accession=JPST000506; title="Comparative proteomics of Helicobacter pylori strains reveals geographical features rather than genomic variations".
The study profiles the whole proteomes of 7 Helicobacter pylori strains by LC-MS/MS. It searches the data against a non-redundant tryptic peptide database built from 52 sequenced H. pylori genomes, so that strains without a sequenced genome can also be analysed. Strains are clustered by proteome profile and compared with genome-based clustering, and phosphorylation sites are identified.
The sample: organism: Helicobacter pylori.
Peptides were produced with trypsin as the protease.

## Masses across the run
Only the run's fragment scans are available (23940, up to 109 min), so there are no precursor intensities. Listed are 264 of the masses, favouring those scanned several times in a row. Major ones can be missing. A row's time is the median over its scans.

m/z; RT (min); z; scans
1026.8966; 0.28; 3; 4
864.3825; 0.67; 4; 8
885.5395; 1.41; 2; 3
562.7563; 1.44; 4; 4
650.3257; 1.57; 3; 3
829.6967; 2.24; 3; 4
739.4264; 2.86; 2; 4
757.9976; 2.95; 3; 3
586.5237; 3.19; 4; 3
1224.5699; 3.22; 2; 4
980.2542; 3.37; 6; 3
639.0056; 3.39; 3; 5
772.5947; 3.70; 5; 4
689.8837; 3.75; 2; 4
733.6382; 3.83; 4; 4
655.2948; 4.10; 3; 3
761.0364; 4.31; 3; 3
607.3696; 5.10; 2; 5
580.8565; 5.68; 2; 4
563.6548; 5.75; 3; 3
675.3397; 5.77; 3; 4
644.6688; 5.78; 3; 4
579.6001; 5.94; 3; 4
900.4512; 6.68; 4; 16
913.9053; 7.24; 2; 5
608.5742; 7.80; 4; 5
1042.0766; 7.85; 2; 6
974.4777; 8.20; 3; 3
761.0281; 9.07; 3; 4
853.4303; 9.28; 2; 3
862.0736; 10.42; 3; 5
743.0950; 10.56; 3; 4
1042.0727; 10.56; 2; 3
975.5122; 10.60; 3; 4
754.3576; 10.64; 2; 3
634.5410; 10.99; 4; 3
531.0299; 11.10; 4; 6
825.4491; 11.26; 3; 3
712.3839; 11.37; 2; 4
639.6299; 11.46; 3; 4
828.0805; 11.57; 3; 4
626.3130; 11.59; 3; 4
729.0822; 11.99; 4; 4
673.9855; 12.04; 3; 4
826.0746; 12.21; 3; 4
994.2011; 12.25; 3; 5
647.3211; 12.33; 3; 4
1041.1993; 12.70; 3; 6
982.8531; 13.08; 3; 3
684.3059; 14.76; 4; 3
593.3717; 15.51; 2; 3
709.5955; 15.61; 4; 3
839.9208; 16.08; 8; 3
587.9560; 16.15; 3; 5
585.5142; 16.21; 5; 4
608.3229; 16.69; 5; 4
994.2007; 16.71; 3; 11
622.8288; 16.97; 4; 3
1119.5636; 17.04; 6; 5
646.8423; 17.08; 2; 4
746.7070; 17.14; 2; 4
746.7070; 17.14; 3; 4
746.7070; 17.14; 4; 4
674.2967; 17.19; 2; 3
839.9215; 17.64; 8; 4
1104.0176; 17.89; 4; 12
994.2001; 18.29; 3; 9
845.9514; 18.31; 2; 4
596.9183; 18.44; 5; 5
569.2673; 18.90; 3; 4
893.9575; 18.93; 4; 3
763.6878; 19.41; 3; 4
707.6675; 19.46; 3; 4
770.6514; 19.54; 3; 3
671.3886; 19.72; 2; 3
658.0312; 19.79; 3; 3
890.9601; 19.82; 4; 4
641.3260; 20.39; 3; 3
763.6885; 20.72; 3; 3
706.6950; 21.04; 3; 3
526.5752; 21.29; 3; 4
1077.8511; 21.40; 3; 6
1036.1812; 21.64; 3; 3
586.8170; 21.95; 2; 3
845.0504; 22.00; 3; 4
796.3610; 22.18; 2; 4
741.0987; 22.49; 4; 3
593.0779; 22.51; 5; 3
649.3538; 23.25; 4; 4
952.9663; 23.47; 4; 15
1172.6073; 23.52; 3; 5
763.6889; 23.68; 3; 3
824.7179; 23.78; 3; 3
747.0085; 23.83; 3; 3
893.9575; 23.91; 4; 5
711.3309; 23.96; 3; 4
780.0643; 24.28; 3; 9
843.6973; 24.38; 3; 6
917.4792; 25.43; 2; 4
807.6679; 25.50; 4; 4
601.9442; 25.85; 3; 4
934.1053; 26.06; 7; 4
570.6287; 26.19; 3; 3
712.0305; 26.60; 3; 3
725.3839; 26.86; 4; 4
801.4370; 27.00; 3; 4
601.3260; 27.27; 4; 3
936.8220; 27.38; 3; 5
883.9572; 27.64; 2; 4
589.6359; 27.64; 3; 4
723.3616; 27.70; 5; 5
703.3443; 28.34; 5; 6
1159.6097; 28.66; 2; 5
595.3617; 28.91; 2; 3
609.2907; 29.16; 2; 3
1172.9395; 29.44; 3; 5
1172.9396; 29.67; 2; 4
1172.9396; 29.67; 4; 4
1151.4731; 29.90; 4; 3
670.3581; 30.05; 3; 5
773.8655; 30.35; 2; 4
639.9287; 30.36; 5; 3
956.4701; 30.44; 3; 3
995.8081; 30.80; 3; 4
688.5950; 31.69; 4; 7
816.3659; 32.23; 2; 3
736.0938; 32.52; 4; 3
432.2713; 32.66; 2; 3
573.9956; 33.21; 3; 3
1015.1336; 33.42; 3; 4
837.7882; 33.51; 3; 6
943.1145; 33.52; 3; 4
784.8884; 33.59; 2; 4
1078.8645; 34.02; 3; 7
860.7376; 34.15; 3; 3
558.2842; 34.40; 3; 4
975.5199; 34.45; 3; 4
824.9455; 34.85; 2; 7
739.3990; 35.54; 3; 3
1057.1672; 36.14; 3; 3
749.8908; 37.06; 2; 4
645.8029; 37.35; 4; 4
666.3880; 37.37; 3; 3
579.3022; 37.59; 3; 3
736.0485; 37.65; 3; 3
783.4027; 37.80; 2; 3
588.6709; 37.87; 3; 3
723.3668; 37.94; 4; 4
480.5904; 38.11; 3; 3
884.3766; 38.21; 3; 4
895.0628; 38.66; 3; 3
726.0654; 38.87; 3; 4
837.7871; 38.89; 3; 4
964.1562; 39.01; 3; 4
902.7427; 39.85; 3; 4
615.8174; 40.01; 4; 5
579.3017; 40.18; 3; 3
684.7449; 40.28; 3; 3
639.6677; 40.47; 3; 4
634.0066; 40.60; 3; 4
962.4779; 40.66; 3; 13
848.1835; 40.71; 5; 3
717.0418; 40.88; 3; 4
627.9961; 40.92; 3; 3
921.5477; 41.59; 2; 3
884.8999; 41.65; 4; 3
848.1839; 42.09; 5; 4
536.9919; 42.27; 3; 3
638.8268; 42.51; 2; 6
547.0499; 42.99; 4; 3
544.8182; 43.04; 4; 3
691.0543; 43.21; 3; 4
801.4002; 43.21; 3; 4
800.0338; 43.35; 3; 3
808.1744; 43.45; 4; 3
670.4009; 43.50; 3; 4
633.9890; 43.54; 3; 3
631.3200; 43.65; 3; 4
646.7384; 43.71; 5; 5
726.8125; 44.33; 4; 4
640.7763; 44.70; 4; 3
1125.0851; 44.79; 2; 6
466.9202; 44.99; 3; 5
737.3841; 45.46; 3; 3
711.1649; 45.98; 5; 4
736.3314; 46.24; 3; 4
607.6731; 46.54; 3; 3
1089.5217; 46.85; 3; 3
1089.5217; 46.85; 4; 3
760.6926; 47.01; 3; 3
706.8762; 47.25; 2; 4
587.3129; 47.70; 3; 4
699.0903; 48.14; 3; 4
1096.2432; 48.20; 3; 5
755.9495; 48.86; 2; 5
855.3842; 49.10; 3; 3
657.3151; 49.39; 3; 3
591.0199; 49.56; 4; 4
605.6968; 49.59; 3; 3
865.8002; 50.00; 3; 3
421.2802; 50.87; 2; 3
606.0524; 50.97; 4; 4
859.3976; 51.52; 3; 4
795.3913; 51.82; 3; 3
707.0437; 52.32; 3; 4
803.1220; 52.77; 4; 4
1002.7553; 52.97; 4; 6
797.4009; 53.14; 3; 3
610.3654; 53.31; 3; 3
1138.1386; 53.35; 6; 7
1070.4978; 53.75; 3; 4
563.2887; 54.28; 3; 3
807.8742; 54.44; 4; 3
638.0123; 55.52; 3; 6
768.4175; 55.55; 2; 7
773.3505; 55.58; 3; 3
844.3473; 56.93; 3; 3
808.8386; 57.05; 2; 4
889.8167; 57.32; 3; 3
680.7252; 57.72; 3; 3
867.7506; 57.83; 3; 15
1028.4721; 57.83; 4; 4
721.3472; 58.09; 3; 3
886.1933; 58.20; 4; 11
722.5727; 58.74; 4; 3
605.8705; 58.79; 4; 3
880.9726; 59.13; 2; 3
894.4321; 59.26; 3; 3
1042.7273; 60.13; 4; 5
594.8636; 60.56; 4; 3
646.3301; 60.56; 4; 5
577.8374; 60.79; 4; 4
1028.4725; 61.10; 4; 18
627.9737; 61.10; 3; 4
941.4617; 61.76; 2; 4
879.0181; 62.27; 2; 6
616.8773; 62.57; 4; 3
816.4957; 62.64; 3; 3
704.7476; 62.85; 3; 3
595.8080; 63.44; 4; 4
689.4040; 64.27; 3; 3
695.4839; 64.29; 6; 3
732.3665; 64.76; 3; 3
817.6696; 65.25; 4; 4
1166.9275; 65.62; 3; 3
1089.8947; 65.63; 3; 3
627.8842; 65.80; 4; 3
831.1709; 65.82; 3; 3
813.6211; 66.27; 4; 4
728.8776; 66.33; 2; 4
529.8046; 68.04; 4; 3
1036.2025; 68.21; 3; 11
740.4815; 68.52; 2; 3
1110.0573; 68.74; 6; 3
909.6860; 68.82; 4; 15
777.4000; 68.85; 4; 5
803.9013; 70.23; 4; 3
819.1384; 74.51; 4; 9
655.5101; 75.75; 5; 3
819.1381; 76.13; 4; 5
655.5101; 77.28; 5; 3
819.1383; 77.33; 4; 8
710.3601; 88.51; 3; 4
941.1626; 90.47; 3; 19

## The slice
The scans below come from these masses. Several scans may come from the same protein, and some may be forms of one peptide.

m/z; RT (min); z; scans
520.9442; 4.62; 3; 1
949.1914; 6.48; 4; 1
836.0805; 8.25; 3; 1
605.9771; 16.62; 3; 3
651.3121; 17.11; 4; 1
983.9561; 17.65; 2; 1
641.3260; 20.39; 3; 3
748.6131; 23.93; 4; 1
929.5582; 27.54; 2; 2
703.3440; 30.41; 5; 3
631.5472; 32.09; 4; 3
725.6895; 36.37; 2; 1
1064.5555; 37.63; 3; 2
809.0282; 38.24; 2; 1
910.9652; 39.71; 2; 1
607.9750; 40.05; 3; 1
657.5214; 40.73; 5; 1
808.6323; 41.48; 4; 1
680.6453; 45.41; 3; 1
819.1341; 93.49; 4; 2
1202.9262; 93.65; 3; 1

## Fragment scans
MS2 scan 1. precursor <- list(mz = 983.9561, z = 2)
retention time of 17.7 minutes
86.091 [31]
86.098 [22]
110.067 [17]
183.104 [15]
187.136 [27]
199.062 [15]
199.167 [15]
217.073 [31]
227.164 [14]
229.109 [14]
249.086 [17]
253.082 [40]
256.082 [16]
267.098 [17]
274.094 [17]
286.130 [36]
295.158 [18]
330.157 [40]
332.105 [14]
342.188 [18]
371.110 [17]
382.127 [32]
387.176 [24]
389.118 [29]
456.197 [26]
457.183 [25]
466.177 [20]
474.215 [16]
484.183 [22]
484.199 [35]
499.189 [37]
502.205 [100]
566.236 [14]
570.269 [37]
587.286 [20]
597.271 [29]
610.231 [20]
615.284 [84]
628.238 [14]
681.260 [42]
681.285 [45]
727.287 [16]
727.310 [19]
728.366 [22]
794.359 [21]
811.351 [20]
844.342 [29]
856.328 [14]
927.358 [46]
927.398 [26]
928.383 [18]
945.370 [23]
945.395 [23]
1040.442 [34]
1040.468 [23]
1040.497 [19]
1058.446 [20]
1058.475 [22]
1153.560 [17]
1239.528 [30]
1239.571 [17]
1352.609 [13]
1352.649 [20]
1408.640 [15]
Suggested sequence: LGDTDLIAEVEHDYTIY
Reliability: 99%
Peak identities:
m/z 86.091: a1
m/z 86.098: immonium L/I
m/z 110.067: immonium H
m/z 256.082: int. GDT-18
m/z 274.094: int. GDT
m/z 286.130: b3
m/z 295.158: y2
m/z 330.157: int. TDL
m/z 332.105: int. DTD
m/z 382.127: int. EHD
m/z 387.176: b4
m/z 389.118: int. GDTD
m/z 474.215: a5
m/z 484.199: b5-18
m/z 502.205: b5
m/z 587.286: a6
m/z 597.271: b6-18
m/z 615.284: b6
m/z 728.366: b7
m/z 811.351: y6
m/z 927.398: y16^2
m/z 1239.571: y10
m/z 1352.649: y11
m/z 1408.640: b13

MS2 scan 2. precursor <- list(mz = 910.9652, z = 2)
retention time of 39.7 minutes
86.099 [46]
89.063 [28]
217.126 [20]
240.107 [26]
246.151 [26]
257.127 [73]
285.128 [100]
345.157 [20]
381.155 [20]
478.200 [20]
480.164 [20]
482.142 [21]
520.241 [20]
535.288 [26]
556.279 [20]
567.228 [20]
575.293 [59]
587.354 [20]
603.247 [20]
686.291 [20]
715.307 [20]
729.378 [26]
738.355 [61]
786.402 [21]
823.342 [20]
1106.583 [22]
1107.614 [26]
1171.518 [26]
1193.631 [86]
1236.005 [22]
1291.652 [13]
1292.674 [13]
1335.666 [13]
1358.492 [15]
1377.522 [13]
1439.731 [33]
Suggested sequence: HFPFVSPFQFILDAR
Reliability: 99%
Peak identities:
m/z 246.151: y2
m/z 257.127: a2
m/z 285.128: b2
m/z 520.241: int. PFQF
m/z 587.354: y5
m/z 1106.583: y9
m/z 1193.631: y10
m/z 1292.674: y11
m/z 1439.731: y12

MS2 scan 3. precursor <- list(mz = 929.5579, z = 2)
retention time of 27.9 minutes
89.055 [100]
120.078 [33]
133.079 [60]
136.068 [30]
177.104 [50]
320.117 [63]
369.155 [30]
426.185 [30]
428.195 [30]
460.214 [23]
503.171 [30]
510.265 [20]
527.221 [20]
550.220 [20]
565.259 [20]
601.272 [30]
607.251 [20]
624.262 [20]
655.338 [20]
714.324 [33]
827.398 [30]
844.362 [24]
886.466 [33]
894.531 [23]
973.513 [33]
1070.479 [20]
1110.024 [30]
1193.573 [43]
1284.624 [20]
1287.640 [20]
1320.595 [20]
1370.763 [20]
Suggested sequence: no reliable match

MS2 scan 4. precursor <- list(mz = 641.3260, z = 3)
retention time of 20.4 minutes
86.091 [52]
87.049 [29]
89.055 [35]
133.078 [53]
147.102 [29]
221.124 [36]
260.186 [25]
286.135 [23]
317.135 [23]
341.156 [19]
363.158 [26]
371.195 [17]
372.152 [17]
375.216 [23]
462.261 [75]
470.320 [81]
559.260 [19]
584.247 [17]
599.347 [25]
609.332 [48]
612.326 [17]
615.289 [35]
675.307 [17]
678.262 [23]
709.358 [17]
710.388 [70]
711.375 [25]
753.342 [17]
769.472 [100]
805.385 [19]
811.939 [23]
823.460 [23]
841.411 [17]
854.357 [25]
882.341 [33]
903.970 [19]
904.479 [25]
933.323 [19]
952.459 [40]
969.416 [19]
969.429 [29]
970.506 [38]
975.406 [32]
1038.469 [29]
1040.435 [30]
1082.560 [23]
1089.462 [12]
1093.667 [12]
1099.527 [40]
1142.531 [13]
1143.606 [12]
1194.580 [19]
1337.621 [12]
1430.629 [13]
Suggested sequence: NE[Carbamidomethyl]AIKDLEEITFSSLR
Reliability: 40%
Runners-up: [Carbamidomethyl]-NEAIKDLEEITFSSLR (25%)
The peaks do not settle the modification site.
Peak identities under the best match:
m/z 371.195: int. E[Carbamidomethyl]AI
m/z 372.152: b3
m/z 462.261: y4
m/z 609.332: y5
m/z 710.388: y6
m/z 823.460: y7
m/z 841.411: b7
m/z 904.479: y15^2
m/z 952.459: b8-18
m/z 970.506: b8
m/z 1099.527: b9
m/z 1194.580: b10-18

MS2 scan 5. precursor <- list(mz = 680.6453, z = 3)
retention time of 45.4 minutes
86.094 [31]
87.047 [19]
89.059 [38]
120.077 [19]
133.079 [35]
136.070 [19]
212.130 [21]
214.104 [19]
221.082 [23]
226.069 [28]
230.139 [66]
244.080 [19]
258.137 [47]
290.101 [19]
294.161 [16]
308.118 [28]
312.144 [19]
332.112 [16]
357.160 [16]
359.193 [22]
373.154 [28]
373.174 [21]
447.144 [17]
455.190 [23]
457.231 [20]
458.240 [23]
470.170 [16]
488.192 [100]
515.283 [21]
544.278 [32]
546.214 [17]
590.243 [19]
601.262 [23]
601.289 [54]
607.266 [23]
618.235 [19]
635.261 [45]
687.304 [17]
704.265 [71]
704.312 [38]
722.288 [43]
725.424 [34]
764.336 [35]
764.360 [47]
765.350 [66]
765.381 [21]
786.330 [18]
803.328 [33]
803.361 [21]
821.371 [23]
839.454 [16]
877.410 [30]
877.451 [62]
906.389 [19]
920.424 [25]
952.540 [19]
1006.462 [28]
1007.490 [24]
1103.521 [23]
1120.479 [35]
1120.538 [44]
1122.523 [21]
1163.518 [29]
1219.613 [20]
Suggested sequence: [Carbamidomethyl]-SLDDFSVVNEIYGSYFK
Reliability: 70%
Peak identities:
m/z 86.094: immonium L/I
m/z 258.137: b2
m/z 308.118: int. YGS
m/z 373.174: b3
m/z 455.190: int. GSYF
m/z 457.231: y3
m/z 470.170: b4-18
m/z 488.192: b4
m/z 544.278: y4
m/z 601.289: y5
m/z 607.266: a5
m/z 635.261: b5
m/z 704.312: b6-18
m/z 722.288: b6
m/z 764.360: y6
m/z 803.361: b7-18
m/z 821.371: b7
m/z 877.451: y7
m/z 920.424: b8
m/z 1006.462: y8
m/z 1103.521: y9-17
m/z 1120.538: y9
m/z 1163.518: b10
m/z 1219.613: y10

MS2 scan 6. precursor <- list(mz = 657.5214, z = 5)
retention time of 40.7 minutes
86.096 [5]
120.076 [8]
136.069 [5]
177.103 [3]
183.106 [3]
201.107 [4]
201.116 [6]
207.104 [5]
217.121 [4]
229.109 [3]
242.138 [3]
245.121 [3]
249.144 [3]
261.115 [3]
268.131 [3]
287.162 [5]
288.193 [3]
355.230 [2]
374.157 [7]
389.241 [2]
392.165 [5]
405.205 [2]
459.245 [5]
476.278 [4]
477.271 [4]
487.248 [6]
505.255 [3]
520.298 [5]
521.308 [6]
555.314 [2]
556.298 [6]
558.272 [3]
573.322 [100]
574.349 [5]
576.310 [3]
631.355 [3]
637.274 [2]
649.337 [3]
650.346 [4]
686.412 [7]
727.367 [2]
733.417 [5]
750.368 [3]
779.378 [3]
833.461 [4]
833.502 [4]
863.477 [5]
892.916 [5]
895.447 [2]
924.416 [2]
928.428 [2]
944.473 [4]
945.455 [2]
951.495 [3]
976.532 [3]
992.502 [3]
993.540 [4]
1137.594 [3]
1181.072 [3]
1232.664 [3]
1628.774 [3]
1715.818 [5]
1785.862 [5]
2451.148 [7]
Suggested sequence: EVYIAGILQHIEEAGIHSGDSAC[Carbamidomethyl]FIPSTLR
Reliability: 90%
Peak identities:
m/z 86.096: immonium L/I
m/z 201.116: a2
m/z 229.109: b2
m/z 287.162: y5^2
m/z 288.193: y2
m/z 355.230: int. ILQ
m/z 374.157: b3-18
m/z 389.241: y3
m/z 392.165: b3
m/z 405.205: int. YIAG
m/z 459.245: y4-17
m/z 476.278: y4
m/z 477.271: a4
m/z 487.248: b4-18
m/z 505.255: b4
m/z 555.314: y5-18
m/z 556.298: y5-17
m/z 558.272: b5-18
m/z 573.322: y5
m/z 576.310: b5
m/z 686.412: y6
m/z 833.502: y7
m/z 993.540: y8
m/z 1137.594: b22-17^2
m/z 2451.148: b23

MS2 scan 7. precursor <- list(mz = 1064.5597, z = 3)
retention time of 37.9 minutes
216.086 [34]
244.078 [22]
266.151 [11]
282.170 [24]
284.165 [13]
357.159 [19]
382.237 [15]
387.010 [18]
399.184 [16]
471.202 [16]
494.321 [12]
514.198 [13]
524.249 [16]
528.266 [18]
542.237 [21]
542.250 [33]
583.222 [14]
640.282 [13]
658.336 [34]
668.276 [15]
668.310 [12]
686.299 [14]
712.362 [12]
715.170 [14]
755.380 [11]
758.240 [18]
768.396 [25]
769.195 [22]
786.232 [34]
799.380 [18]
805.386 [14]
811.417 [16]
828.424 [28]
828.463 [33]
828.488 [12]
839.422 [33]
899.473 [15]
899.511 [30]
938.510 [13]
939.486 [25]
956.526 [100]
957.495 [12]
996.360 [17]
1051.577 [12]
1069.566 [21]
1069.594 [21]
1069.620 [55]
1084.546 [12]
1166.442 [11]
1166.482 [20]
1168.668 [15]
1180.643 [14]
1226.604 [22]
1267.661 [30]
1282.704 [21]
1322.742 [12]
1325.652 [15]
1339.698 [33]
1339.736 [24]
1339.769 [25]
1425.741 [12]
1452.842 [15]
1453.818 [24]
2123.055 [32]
Suggested sequence: [Carbamidomethyl]-DALNASGLKPSDVDSVILGNVLGAGLGQNIAR
Reliability: 75%
Peak identities:
m/z 357.159: b3
m/z 399.184: int. PSDV
m/z 471.202: b4
m/z 524.249: b5-18
m/z 542.250: b5
m/z 658.336: y6
m/z 668.310: b7-18
m/z 686.299: b7
m/z 755.380: b15-18^2
m/z 799.380: b8
m/z 805.386: b16-17^2
m/z 811.417: y8-17
m/z 828.463: y8
m/z 899.511: y9
m/z 939.486: y10-17
m/z 956.526: y10
m/z 1069.620: y11
m/z 1084.546: y22^2
m/z 1168.668: y12
m/z 1226.604: b12
m/z 1267.661: b26^2
m/z 1282.704: y13
m/z 1322.742: y14-17
m/z 1325.652: b13
m/z 1339.736: y14
m/z 1452.842: y15
m/z 2123.055: b21

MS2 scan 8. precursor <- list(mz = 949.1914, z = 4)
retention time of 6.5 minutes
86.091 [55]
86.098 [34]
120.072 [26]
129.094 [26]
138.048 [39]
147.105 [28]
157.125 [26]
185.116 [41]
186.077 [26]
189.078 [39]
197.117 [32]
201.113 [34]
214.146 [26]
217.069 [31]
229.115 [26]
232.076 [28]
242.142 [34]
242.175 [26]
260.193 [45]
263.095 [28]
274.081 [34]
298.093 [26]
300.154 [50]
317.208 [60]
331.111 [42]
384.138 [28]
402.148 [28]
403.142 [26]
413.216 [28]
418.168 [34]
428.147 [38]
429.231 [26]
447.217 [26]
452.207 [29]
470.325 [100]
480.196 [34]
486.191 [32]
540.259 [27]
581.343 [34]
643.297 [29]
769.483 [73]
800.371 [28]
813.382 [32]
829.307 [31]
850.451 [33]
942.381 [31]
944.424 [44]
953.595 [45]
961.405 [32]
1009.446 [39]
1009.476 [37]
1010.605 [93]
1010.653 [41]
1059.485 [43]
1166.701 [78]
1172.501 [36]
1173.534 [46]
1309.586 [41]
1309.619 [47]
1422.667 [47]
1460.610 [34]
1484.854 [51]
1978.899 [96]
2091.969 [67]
Suggested sequence: N[Deamidated]GSWSQGELVSENALQLSEGSPVLHYGQAC[Carbamidomethyl]FEGLK with an M+1 precursor
Reliability: 60%
Runners-up: NGSWSQGELVSENALQLSEGSPVLHYGQAC[Carbamidomethyl]FEGLK with an M+2 precursor (10%); NGSWSQGELVSENALQISEGSPVLHYGQAC[Carbamidomethyl]FEGLK with an M+2 precursor (10%)
Peak identities under the best match:
m/z 86.098: immonium L/I
m/z 260.193: y2
m/z 300.154: int. GEL
m/z 317.208: y3
m/z 418.168: int. GSWS
m/z 428.147: b4-18
m/z 429.231: y4-17
m/z 447.217: int. FEGL
m/z 540.259: y14^3
m/z 829.307: b8-18
m/z 942.381: b9-18
m/z 944.424: prec-18^4
m/z 1009.476: y9
m/z 1059.485: b10
m/z 1172.501: y10
m/z 1309.586: y11
m/z 1422.667: y12
m/z 1460.610: b14
m/z 1978.899: y18
m/z 2091.969: y19

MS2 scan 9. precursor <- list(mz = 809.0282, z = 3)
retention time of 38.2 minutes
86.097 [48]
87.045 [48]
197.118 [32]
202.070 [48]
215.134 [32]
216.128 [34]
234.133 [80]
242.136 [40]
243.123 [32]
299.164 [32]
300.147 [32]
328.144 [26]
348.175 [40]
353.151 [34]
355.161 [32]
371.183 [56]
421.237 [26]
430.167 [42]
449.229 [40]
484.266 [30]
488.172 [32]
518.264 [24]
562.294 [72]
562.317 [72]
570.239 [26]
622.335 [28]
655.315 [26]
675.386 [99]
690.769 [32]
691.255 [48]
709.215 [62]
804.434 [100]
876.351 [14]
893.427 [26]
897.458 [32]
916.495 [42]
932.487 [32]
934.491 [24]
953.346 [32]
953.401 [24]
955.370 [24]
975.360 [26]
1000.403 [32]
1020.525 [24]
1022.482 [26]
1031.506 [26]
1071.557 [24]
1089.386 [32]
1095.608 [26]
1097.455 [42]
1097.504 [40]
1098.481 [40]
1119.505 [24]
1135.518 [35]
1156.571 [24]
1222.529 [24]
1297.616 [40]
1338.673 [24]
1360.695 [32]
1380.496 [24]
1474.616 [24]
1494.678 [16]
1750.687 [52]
Suggested sequence: NDDNIDHEIYELQEILTNSK with a sodium ion in place of a proton (+21.982 Da) (unlocalised)
Reliability: 40%
Peak identities:
m/z 86.097: immonium L/I
m/z 216.128: y2-18
m/z 234.133: y2
m/z 348.175: y3
m/z 371.183: int. ELQ
m/z 449.229: y4
m/z 484.266: int. LQEI
m/z 488.172: b8^2
m/z 562.317: y5
m/z 675.386: y6
m/z 690.769: b11^2
m/z 691.255: b6-18
m/z 709.215: b6
m/z 804.434: y7
m/z 932.487: y8
m/z 975.360: b8
m/z 1098.481: y18^2
m/z 1156.571: y10-18
m/z 1380.496: b11
m/z 1750.687: b14

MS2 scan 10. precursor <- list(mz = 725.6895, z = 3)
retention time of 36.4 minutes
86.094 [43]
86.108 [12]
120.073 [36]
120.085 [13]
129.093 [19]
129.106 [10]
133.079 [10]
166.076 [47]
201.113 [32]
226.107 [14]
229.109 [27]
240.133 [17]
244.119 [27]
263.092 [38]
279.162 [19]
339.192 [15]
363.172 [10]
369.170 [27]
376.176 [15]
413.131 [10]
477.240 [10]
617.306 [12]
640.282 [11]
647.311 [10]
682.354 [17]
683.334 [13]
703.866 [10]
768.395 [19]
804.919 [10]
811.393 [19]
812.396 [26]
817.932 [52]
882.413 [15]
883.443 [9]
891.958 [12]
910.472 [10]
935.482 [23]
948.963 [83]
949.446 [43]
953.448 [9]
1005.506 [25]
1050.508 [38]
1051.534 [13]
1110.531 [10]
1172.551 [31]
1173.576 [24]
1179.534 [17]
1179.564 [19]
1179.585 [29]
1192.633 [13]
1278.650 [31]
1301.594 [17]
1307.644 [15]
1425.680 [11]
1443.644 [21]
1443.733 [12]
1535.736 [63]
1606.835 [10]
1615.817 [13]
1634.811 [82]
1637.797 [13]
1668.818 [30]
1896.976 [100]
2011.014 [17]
Suggested sequence: IDKPAAEPDRVVDEVFDLF
Reliability: 75%
Peak identities:
m/z 86.094: immonium L/I
m/z 229.109: b2
m/z 240.133: int. PAA
m/z 279.162: y2
m/z 339.192: b3-18
m/z 369.170: int. PAAE
m/z 376.176: y3-18
m/z 682.354: int. PDRVVD
m/z 703.866: b13^2
m/z 768.395: b14^2
m/z 817.932: b15^2
m/z 882.413: b16-18^2
m/z 948.963: b17^2
m/z 1005.506: b18^2
m/z 1192.633: b11
m/z 1535.736: b14
m/z 1606.835: a15
m/z 1634.811: b15
m/z 1896.976: b17

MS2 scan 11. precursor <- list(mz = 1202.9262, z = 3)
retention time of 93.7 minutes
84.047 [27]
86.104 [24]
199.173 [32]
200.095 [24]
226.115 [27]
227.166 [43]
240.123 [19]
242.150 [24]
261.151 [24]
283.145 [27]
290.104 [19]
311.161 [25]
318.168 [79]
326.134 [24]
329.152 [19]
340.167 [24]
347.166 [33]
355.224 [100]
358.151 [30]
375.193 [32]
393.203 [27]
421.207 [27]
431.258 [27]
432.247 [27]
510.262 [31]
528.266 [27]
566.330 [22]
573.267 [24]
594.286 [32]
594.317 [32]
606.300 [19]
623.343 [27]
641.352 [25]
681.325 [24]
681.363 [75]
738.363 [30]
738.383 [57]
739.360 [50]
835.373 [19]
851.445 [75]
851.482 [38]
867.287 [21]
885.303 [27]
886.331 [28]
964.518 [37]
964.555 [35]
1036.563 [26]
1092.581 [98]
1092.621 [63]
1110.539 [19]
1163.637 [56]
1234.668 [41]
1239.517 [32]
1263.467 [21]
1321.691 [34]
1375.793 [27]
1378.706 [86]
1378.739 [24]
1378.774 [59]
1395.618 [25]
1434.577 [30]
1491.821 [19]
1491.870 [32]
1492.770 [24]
Suggested sequence: LIQPNN[Deamidated]GGGGSNESSGFGLGSAILGSAAGAILGSYIGNK
Reliability: 55%
Runners-up: LIQPNNGGGGSN[Deamidated]ESSGFGLGSAILGSAAGAILGSYIGNK (15%); LIQPNNGGGGSNESSGFGLGSAILGSAAGAILGSYIGNK with an M+1 precursor (10%)
Peak identities under the best match:
m/z 199.173: a2
m/z 227.166: b2
m/z 242.150: int. GAI
m/z 261.151: y2
m/z 318.168: y3
m/z 355.224: b3
m/z 421.207: int. LGSY
m/z 431.258: y4
m/z 566.330: b5
m/z 594.317: y5
m/z 681.363: b6
m/z 738.383: b7
m/z 835.373: b9-17
m/z 851.445: y8
m/z 964.555: y9
m/z 1092.621: y11
m/z 1110.539: b12
m/z 1163.637: y12
m/z 1234.668: y13
m/z 1239.517: b13
m/z 1321.691: y14
m/z 1378.739: y15
m/z 1395.618: b15-18
m/z 1491.821: y16

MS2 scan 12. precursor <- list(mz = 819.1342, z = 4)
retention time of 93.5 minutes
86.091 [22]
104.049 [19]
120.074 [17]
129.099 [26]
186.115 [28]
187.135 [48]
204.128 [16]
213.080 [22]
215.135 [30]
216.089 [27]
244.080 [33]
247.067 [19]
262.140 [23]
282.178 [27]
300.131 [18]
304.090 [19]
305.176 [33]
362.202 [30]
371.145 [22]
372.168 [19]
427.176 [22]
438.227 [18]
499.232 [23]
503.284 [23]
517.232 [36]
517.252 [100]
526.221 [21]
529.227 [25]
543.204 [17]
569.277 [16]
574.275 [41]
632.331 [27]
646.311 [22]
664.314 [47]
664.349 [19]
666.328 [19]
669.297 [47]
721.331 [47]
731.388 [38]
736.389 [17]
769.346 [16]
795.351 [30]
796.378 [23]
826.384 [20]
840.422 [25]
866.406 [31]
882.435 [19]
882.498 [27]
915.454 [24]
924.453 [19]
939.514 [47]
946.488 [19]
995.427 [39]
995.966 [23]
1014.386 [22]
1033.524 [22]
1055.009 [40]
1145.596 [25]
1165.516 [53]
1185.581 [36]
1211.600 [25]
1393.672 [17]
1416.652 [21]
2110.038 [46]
Suggested sequence: TLLK[Carbamidomethyl]PDDVMDGVASMIHEVGIEAMFPDGTK
Reliability: 20%
Runners-up: TLLKPD[Carbamidomethyl]DVMDGVASMIHEVGIEAMFPDGTK (5%); TLLKPDD[Carbamidomethyl]VMDGVASMIHEVGIEAMFPDGTK (5%)
The peaks do not settle the modification site.
Peak identities under the best match:
m/z 104.049: immonium M
m/z 129.099: y1-18
m/z 187.135: a2
m/z 215.135: b2
m/z 304.090: int. MDG
m/z 305.176: y3
m/z 371.145: int. PDGT
m/z 427.176: int. PDDV
m/z 499.232: y5-18
m/z 517.252: y5
m/z 574.275: y11-18^2
m/z 646.311: y6-18
m/z 664.314: y6
m/z 795.351: y7
m/z 840.422: b7
m/z 866.406: y8
m/z 939.514: b8
m/z 995.427: y9
m/z 1055.009: b19^2
m/z 1165.516: y11
m/z 1185.581: b10
m/z 1393.672: y13

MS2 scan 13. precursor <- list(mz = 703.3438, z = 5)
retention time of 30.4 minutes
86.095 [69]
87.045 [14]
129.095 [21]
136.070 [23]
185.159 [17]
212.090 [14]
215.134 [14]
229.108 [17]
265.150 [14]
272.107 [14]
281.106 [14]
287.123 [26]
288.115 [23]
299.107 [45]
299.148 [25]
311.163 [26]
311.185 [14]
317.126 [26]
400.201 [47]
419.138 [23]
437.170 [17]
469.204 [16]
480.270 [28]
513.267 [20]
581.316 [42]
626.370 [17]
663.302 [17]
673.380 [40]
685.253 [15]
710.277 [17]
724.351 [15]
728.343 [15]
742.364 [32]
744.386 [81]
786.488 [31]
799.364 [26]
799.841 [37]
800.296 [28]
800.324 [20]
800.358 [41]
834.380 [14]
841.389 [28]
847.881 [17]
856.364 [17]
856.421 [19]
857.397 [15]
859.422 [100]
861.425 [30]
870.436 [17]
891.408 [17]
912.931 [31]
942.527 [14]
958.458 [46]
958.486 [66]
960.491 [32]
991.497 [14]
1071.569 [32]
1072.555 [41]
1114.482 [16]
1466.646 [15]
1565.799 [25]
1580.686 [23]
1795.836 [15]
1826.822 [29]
Suggested sequence: unidentified

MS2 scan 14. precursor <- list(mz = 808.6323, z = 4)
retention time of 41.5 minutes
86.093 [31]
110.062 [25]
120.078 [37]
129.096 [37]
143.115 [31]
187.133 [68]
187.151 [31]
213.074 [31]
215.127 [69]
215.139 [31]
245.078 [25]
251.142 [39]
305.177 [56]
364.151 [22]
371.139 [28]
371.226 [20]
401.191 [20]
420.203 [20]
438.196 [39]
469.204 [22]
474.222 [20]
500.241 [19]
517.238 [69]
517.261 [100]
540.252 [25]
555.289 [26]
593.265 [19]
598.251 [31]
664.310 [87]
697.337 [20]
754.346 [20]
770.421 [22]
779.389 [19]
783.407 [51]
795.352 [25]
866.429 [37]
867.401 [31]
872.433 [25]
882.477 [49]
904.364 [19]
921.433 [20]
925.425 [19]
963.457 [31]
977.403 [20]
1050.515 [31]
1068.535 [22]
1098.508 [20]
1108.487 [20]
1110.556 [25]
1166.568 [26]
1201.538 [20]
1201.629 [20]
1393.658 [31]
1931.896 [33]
Suggested sequence: TLLKPNDVMDGVASM[Oxidation]IHEVGIEAMFPDGTK
Reliability: 50%
Runners-up: TLLKPNDVM[Oxidation]DGVASMIHEVGIEAMFPDGTK (40%)
The peaks do not settle the modification site.
Peak identities under the best match:
m/z 120.078: immonium F
m/z 187.151: a2
m/z 215.139: b2
m/z 305.177: y3
m/z 420.203: y4
m/z 500.241: y5-17
m/z 517.261: y5
m/z 555.289: b10-18^2
m/z 664.310: y6
m/z 697.337: y13^2
m/z 795.352: y7
m/z 866.429: y8
m/z 977.403: y9-18
m/z 1110.556: y21^2
m/z 1166.568: b11-18
m/z 1393.658: y13
m/z 1931.896: y18-17

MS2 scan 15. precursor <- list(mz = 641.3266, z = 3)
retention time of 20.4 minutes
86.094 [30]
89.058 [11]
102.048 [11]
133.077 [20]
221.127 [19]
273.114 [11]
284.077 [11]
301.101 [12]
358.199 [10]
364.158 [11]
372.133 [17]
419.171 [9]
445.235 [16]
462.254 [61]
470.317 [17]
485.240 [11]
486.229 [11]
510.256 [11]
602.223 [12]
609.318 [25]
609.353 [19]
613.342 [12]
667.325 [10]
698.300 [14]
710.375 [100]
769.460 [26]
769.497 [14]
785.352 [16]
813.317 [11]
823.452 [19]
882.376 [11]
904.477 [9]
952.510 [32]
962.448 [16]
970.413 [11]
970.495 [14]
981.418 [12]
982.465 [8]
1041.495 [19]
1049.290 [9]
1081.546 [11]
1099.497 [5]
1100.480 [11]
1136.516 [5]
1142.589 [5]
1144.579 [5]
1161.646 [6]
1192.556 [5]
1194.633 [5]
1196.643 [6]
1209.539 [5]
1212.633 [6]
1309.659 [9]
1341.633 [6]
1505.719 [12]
Suggested sequence: [Carbamidomethyl]-NEAIKDLEEITFSSLR
Reliability: 60%
Runners-up: NE[Carbamidomethyl]AIKDLEEITFSSLR (10%)
The peaks do not settle the modification site.
Peak identities under the best match:
m/z 86.094: immonium L/I
m/z 273.114: a2
m/z 284.077: b2-17
m/z 358.199: y3-17
m/z 445.235: y4-17
m/z 462.254: y4
m/z 485.240: b4
m/z 609.318: y5
m/z 613.342: b5
m/z 710.375: y6
m/z 823.452: y7
m/z 952.510: y8
m/z 970.495: b8
m/z 1081.546: y9
m/z 1099.497: b9
m/z 1194.633: y10
m/z 1212.633: b10
m/z 1309.659: y11

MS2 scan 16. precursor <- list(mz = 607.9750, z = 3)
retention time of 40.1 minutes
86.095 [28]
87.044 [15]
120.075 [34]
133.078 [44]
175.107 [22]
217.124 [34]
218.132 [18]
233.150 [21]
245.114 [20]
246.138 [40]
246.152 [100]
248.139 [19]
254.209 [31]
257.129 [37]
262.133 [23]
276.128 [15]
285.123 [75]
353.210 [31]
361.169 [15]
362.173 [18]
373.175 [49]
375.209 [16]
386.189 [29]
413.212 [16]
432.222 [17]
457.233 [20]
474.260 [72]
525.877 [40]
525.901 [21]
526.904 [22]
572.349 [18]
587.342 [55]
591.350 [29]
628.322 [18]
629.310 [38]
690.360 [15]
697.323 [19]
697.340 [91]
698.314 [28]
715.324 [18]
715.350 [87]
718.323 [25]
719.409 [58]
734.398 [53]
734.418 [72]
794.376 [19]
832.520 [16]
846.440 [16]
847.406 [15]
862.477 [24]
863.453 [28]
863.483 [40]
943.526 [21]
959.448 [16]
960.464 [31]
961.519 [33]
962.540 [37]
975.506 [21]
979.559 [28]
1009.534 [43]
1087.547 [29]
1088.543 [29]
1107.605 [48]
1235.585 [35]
Suggested sequence: HFPFVSPFQFILDAR with an M+1 precursor
Reliability: 85%
Peak identities:
m/z 86.095: immonium L/I
m/z 246.152: y2
m/z 257.129: a2
m/z 285.123: b2
m/z 361.169: y3
m/z 373.175: int. PFQ
m/z 457.233: y4-17
m/z 474.260: y4
m/z 587.342: y5
m/z 628.322: b5
m/z 697.340: b6-18
m/z 715.350: b6
m/z 734.418: y6
m/z 794.376: b7-18
m/z 862.477: y7
m/z 863.483: y7 isotope
m/z 959.448: b8
m/z 960.464: b8 isotope
m/z 1009.534: y8
m/z 1087.547: b9
m/z 1088.543: y9-18

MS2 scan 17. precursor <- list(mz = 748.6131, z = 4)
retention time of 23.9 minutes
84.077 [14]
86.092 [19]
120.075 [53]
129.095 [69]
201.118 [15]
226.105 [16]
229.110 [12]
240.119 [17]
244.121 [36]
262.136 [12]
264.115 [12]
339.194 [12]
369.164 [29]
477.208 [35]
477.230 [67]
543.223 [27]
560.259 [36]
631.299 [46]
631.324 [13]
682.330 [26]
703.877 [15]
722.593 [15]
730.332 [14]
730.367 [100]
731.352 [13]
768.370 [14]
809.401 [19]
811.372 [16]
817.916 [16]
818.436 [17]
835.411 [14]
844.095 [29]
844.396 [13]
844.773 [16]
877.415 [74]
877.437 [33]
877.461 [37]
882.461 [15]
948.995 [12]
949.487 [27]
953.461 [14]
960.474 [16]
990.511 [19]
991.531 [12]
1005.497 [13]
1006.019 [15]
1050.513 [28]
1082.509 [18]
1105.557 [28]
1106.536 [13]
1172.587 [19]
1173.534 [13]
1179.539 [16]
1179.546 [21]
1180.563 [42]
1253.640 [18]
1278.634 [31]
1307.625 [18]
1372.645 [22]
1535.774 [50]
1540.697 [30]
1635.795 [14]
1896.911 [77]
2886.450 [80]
Suggested sequence: IDKPAAEPDRVVDEVFDLFVAM[Carbamidomethyl]GASDK
Reliability: 40%
Peak identities:
m/z 201.118: a2
m/z 229.110: b2
m/z 244.121: y2-18
m/z 262.136: y2
m/z 339.194: b3-18
m/z 477.230: y5
m/z 703.877: b13^2
m/z 768.370: b14^2
m/z 809.401: b15-17^2
m/z 817.916: b15^2
m/z 835.411: y8
m/z 882.461: b16-18^2
m/z 948.995: b17^2
m/z 949.487: b17^2 isotope
m/z 1005.497: b18^2
m/z 1535.774: b14
m/z 1896.911: b17

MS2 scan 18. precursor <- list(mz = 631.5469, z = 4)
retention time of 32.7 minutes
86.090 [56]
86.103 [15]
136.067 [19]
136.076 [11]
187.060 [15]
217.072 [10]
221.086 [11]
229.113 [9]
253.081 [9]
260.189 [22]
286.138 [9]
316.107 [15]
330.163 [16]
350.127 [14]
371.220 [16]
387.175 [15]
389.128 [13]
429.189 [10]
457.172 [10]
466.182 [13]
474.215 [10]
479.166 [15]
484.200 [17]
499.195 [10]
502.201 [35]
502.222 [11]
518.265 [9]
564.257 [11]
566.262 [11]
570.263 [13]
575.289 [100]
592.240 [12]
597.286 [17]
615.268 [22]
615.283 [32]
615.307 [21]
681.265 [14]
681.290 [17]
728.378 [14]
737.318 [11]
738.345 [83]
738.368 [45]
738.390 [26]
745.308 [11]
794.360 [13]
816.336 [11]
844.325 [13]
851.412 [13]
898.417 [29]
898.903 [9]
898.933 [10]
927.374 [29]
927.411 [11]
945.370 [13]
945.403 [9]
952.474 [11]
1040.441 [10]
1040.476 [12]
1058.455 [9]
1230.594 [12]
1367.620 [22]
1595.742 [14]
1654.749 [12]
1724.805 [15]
Against scan 1, this peptide measures about 556.26 Da heavier. Recurring here: scan 1's b3, b4 and b7. Moved by the same mass: scan 1's y2 to 851.412 (y7 here), y6 to 1367.620 (y11 here).
Suggested sequence: LGDTDLIAEVEHDYTIYGEELK
Reliability: 99%
Peak identities:
m/z 136.076: immonium Y
m/z 260.189: y2
m/z 286.138: b3
m/z 316.107: int. GEE
m/z 330.163: int. TDL
m/z 350.127: int. YGE
m/z 371.220: y3-18
m/z 387.175: b4
m/z 389.128: int. GDTD
m/z 429.189: int. AEVE
m/z 474.215: a5
m/z 484.200: b5-18
m/z 502.222: b5
m/z 518.265: y4
m/z 575.289: y5
m/z 597.286: b6-18
m/z 615.307: b6
m/z 728.378: b7
m/z 738.368: y6
m/z 851.412: y7
m/z 898.417: y15^2
m/z 898.933: y15^2 isotope
m/z 952.474: y8
m/z 1230.594: y10
m/z 1367.620: y11
m/z 1595.742: y13
m/z 1654.749: b15-18
m/z 1724.805: y14

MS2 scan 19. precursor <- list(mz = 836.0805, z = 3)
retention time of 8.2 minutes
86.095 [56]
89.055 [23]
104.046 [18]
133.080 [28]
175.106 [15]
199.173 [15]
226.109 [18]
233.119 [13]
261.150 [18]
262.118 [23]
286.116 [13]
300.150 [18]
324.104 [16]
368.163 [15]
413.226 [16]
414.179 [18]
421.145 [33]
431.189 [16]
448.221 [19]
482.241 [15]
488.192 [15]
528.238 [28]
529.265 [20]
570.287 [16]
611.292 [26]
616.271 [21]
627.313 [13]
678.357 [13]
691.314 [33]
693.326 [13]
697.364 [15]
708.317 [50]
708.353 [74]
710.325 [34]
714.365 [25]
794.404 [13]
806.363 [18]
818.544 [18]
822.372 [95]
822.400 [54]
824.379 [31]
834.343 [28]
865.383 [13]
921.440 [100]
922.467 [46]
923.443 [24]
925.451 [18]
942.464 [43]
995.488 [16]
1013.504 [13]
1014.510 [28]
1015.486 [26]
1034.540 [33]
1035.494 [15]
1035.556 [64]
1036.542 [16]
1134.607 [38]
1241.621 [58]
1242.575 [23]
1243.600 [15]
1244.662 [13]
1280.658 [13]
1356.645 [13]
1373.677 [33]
Suggested sequence: LIGQTNSPMALDMVLVNPYC[Carbamidomethyl]LR with an M+1 precursor
Reliability: 60%
Runners-up: LIGQTNSPMALDMVLVN[Deamidated]PYC[Carbamidomethyl]LR (10%)
Either deamidation, or the instrument picked a heavier isotope.
Peak identities under the best match:
m/z 86.095: immonium L/I
m/z 199.173: a2
m/z 300.150: int. ALD
m/z 413.226: int. PMAL
m/z 421.145: int. PYC[Carbamidomethyl]
m/z 431.189: y3-17
m/z 448.221: y3
m/z 528.238: int. PMALD
m/z 611.292: y4
m/z 691.314: y5-17
m/z 697.364: b7-17
m/z 708.353: y5
m/z 714.365: b7
m/z 794.404: b8-17
m/z 822.400: y6
m/z 921.440: y7
m/z 925.451: b9-17
m/z 942.464: b9
m/z 995.488: b10-18
m/z 1013.504: b10
m/z 1014.510: b10 isotope
m/z 1034.540: y8
m/z 1035.556: y8 isotope
m/z 1241.621: b12

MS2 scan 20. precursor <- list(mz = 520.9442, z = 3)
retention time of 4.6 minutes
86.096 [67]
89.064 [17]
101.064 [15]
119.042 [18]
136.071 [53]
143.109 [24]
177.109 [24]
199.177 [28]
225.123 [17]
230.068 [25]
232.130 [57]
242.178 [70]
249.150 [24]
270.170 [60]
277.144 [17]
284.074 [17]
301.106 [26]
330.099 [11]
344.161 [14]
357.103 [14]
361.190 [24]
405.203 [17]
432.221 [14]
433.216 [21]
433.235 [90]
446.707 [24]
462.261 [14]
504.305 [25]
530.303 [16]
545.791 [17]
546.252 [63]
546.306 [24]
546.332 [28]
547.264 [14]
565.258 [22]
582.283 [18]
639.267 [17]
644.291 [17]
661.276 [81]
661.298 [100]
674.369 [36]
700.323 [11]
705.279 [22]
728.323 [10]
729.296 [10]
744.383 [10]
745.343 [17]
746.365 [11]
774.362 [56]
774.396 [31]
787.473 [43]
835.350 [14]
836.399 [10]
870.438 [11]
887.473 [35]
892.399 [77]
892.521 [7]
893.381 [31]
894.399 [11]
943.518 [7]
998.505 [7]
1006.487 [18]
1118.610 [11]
Suggested sequence: [Carbamidomethyl]-IVYLQILDNAWR
Reliability: 70%
Peak identities:
m/z 86.096: immonium L/I
m/z 242.178: a2
m/z 270.170: b2
m/z 301.106: int. DNA
m/z 344.161: y2-17
m/z 361.190: y2
m/z 405.203: int. YLQ
m/z 432.221: y3
m/z 433.235: b3
m/z 546.252: y4
m/z 546.332: b4
m/z 547.264: y4 isotope
m/z 644.291: y5-17
m/z 661.298: y5
m/z 674.369: b5
m/z 774.396: y6
m/z 787.473: b6
m/z 870.438: y7-17
m/z 887.473: y7
m/z 998.505: y8-17

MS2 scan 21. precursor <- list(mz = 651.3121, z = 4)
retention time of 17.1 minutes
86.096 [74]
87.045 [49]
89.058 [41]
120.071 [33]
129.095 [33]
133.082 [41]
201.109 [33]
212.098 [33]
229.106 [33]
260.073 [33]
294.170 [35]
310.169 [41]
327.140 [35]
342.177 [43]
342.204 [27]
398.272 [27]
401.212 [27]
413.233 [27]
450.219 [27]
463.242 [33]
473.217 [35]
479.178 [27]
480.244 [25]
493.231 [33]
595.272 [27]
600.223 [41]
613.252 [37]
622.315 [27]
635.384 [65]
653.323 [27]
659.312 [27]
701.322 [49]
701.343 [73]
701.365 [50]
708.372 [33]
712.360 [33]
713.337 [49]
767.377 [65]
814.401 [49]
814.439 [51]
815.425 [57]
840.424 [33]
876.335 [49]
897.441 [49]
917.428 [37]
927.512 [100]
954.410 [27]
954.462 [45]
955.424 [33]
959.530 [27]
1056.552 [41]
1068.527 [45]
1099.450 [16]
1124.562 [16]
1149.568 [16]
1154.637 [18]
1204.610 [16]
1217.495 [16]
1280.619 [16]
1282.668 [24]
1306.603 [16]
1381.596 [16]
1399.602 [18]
Suggested sequence: GDSVSIQLPNGESDFEILDIYYK
Reliability: 90%
Peak identities:
m/z 86.096: immonium L/I
m/z 310.169: y2
m/z 342.177: y5-18^2
m/z 342.204: int. ILD
m/z 473.217: y3
m/z 479.178: int. ESDF
m/z 600.223: int. PNGESD
m/z 701.343: y5
m/z 814.439: y6
m/z 897.441: b9
m/z 927.512: y7
m/z 1056.552: y8
m/z 1068.527: b11
m/z 1381.596: b14-18
m/z 1399.602: b14

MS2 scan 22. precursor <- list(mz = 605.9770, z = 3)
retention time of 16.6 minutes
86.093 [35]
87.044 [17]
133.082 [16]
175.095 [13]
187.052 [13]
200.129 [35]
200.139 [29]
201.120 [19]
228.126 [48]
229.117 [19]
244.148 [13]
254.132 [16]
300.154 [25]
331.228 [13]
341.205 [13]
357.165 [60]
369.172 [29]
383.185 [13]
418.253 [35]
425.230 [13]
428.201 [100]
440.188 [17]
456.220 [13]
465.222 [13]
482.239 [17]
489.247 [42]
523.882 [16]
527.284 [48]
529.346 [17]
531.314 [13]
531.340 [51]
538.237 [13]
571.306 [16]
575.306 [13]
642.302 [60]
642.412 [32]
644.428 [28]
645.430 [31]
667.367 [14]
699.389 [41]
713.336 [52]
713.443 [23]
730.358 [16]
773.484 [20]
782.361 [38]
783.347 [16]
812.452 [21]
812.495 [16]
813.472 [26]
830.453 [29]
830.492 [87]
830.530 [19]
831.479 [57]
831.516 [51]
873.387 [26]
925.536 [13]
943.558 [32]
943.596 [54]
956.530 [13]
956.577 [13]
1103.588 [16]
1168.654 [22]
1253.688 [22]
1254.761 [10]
Suggested sequence: [Carbamidomethyl]-AVEAVDAC[Carbamidomethyl]LGEILSLAK
Reliability: 75%
Peak identities:
m/z 86.093: immonium L/I
m/z 200.139: a2
m/z 201.120: y2-17
m/z 228.126: b2
m/z 229.117: int. VE
m/z 300.154: int. VEA
m/z 331.228: y3
m/z 357.165: b3
m/z 418.253: y4
m/z 428.201: b4
m/z 527.284: b5
m/z 531.340: y5
m/z 642.302: b6
m/z 644.428: y6
m/z 713.336: b7
m/z 730.358: y14^2
m/z 773.484: y7
m/z 812.495: y8-18
m/z 813.472: y8-17
m/z 830.492: y8
m/z 873.387: b8
m/z 925.536: y9-18
m/z 943.596: y9
m/z 1103.588: y10

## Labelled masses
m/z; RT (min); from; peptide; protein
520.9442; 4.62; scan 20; [Carbamidomethyl]-IVYLQILDNAWR (uncertain); secA, if the peptide is right
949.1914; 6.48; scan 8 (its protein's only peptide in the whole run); N[Deamidated]GSWSQGELVSENALQLSEGSPVLHYGQAC[Carbamidomethyl]FEGLK with an M+1 precursor (I or L uncertain); ilvE (rests on one peptide)
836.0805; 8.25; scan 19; LIGQTNSPMALDMVLVNPYC[Carbamidomethyl]LR with an M+1 precursor (uncertain); a variant or close relative of fliW1, if the peptide is right
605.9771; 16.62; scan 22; [Carbamidomethyl]-AVEAVDAC[Carbamidomethyl]LGEILSLAK (uncertain); gpmI, if the peptide is right
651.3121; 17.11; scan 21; GDSVSIQLPNGESDFEILDIYYK; greA
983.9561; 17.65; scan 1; LGDTDLIAEVEHDYTIY; ureB
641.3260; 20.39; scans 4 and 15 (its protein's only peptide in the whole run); [Carbamidomethyl]-NEAIKDLEEITFSSLR (uncertain); rplO, if the peptide is right (rests on one peptide)
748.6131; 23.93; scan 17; IDKPAAEPDRVVDEVFDLFVAM[Carbamidomethyl]GASDK (only a guess); bipA, if the peptide is right
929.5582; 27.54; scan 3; not assigned; -
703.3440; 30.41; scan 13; not assigned; -
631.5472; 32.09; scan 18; LGDTDLIAEVEHDYTIYGEELK; ureB
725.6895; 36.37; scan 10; IDKPAAEPDRVVDEVFDLF (uncertain); bipA, if the peptide is right
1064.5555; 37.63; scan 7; [Carbamidomethyl]-DALNASGLKPSDVDSVILGNVLGAGLGQNIAR (uncertain); a variant or close relative of Acetyl-CoA C-acetyltransferase (A0A7K1P1U1), if the peptide is right
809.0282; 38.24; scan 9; NDDNIDHEIYELQEILTNSK with a sodium ion in place of a proton (+21.982 Da); the site is not settled (only a guess); DUF5644 domain-containing protein (A0A7K1NYY0), if the peptide is right
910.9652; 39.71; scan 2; HFPFVSPFQFILDAR; TonB-dependent receptor family protein (A0A7K1NZE2)
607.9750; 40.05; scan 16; HFPFVSPFQFILDAR with an M+1 precursor; TonB-dependent receptor family protein (A0A7K1NZE2)
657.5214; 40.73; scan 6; EVYIAGILQHIEEAGIHSGDSAC[Carbamidomethyl]FIPSTLR; a variant or close relative of carB
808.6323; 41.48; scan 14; TLLKPNDVMDGVASM[Oxidation]IHEVGIEAMFPDGTK (site uncertain); a variant or close relative of ureA
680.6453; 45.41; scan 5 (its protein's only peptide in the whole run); [Carbamidomethyl]-SLDDFSVVNEIYGSYFK (uncertain); RidA family protein (A0A0L0PCU3), if the peptide is right (rests on one peptide)
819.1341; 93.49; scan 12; TLLK[Carbamidomethyl]PDDVMDGVASMIHEVGIEAMFPDGTK (only a guess); ureA, if the peptide is right
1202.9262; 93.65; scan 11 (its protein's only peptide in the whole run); LIQPNN[Deamidated]GGGGSNESSGFGLGSAILGSAAGAILGSYIGNK (uncertain); a variant or close relative of HP_0232, if the peptide is right (rests on one peptide)

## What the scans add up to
- Scans 1 and 18: 2 peptides of Urease subunit beta (ureB, P69996). These scans cover residues 23-44 of its 569 residues.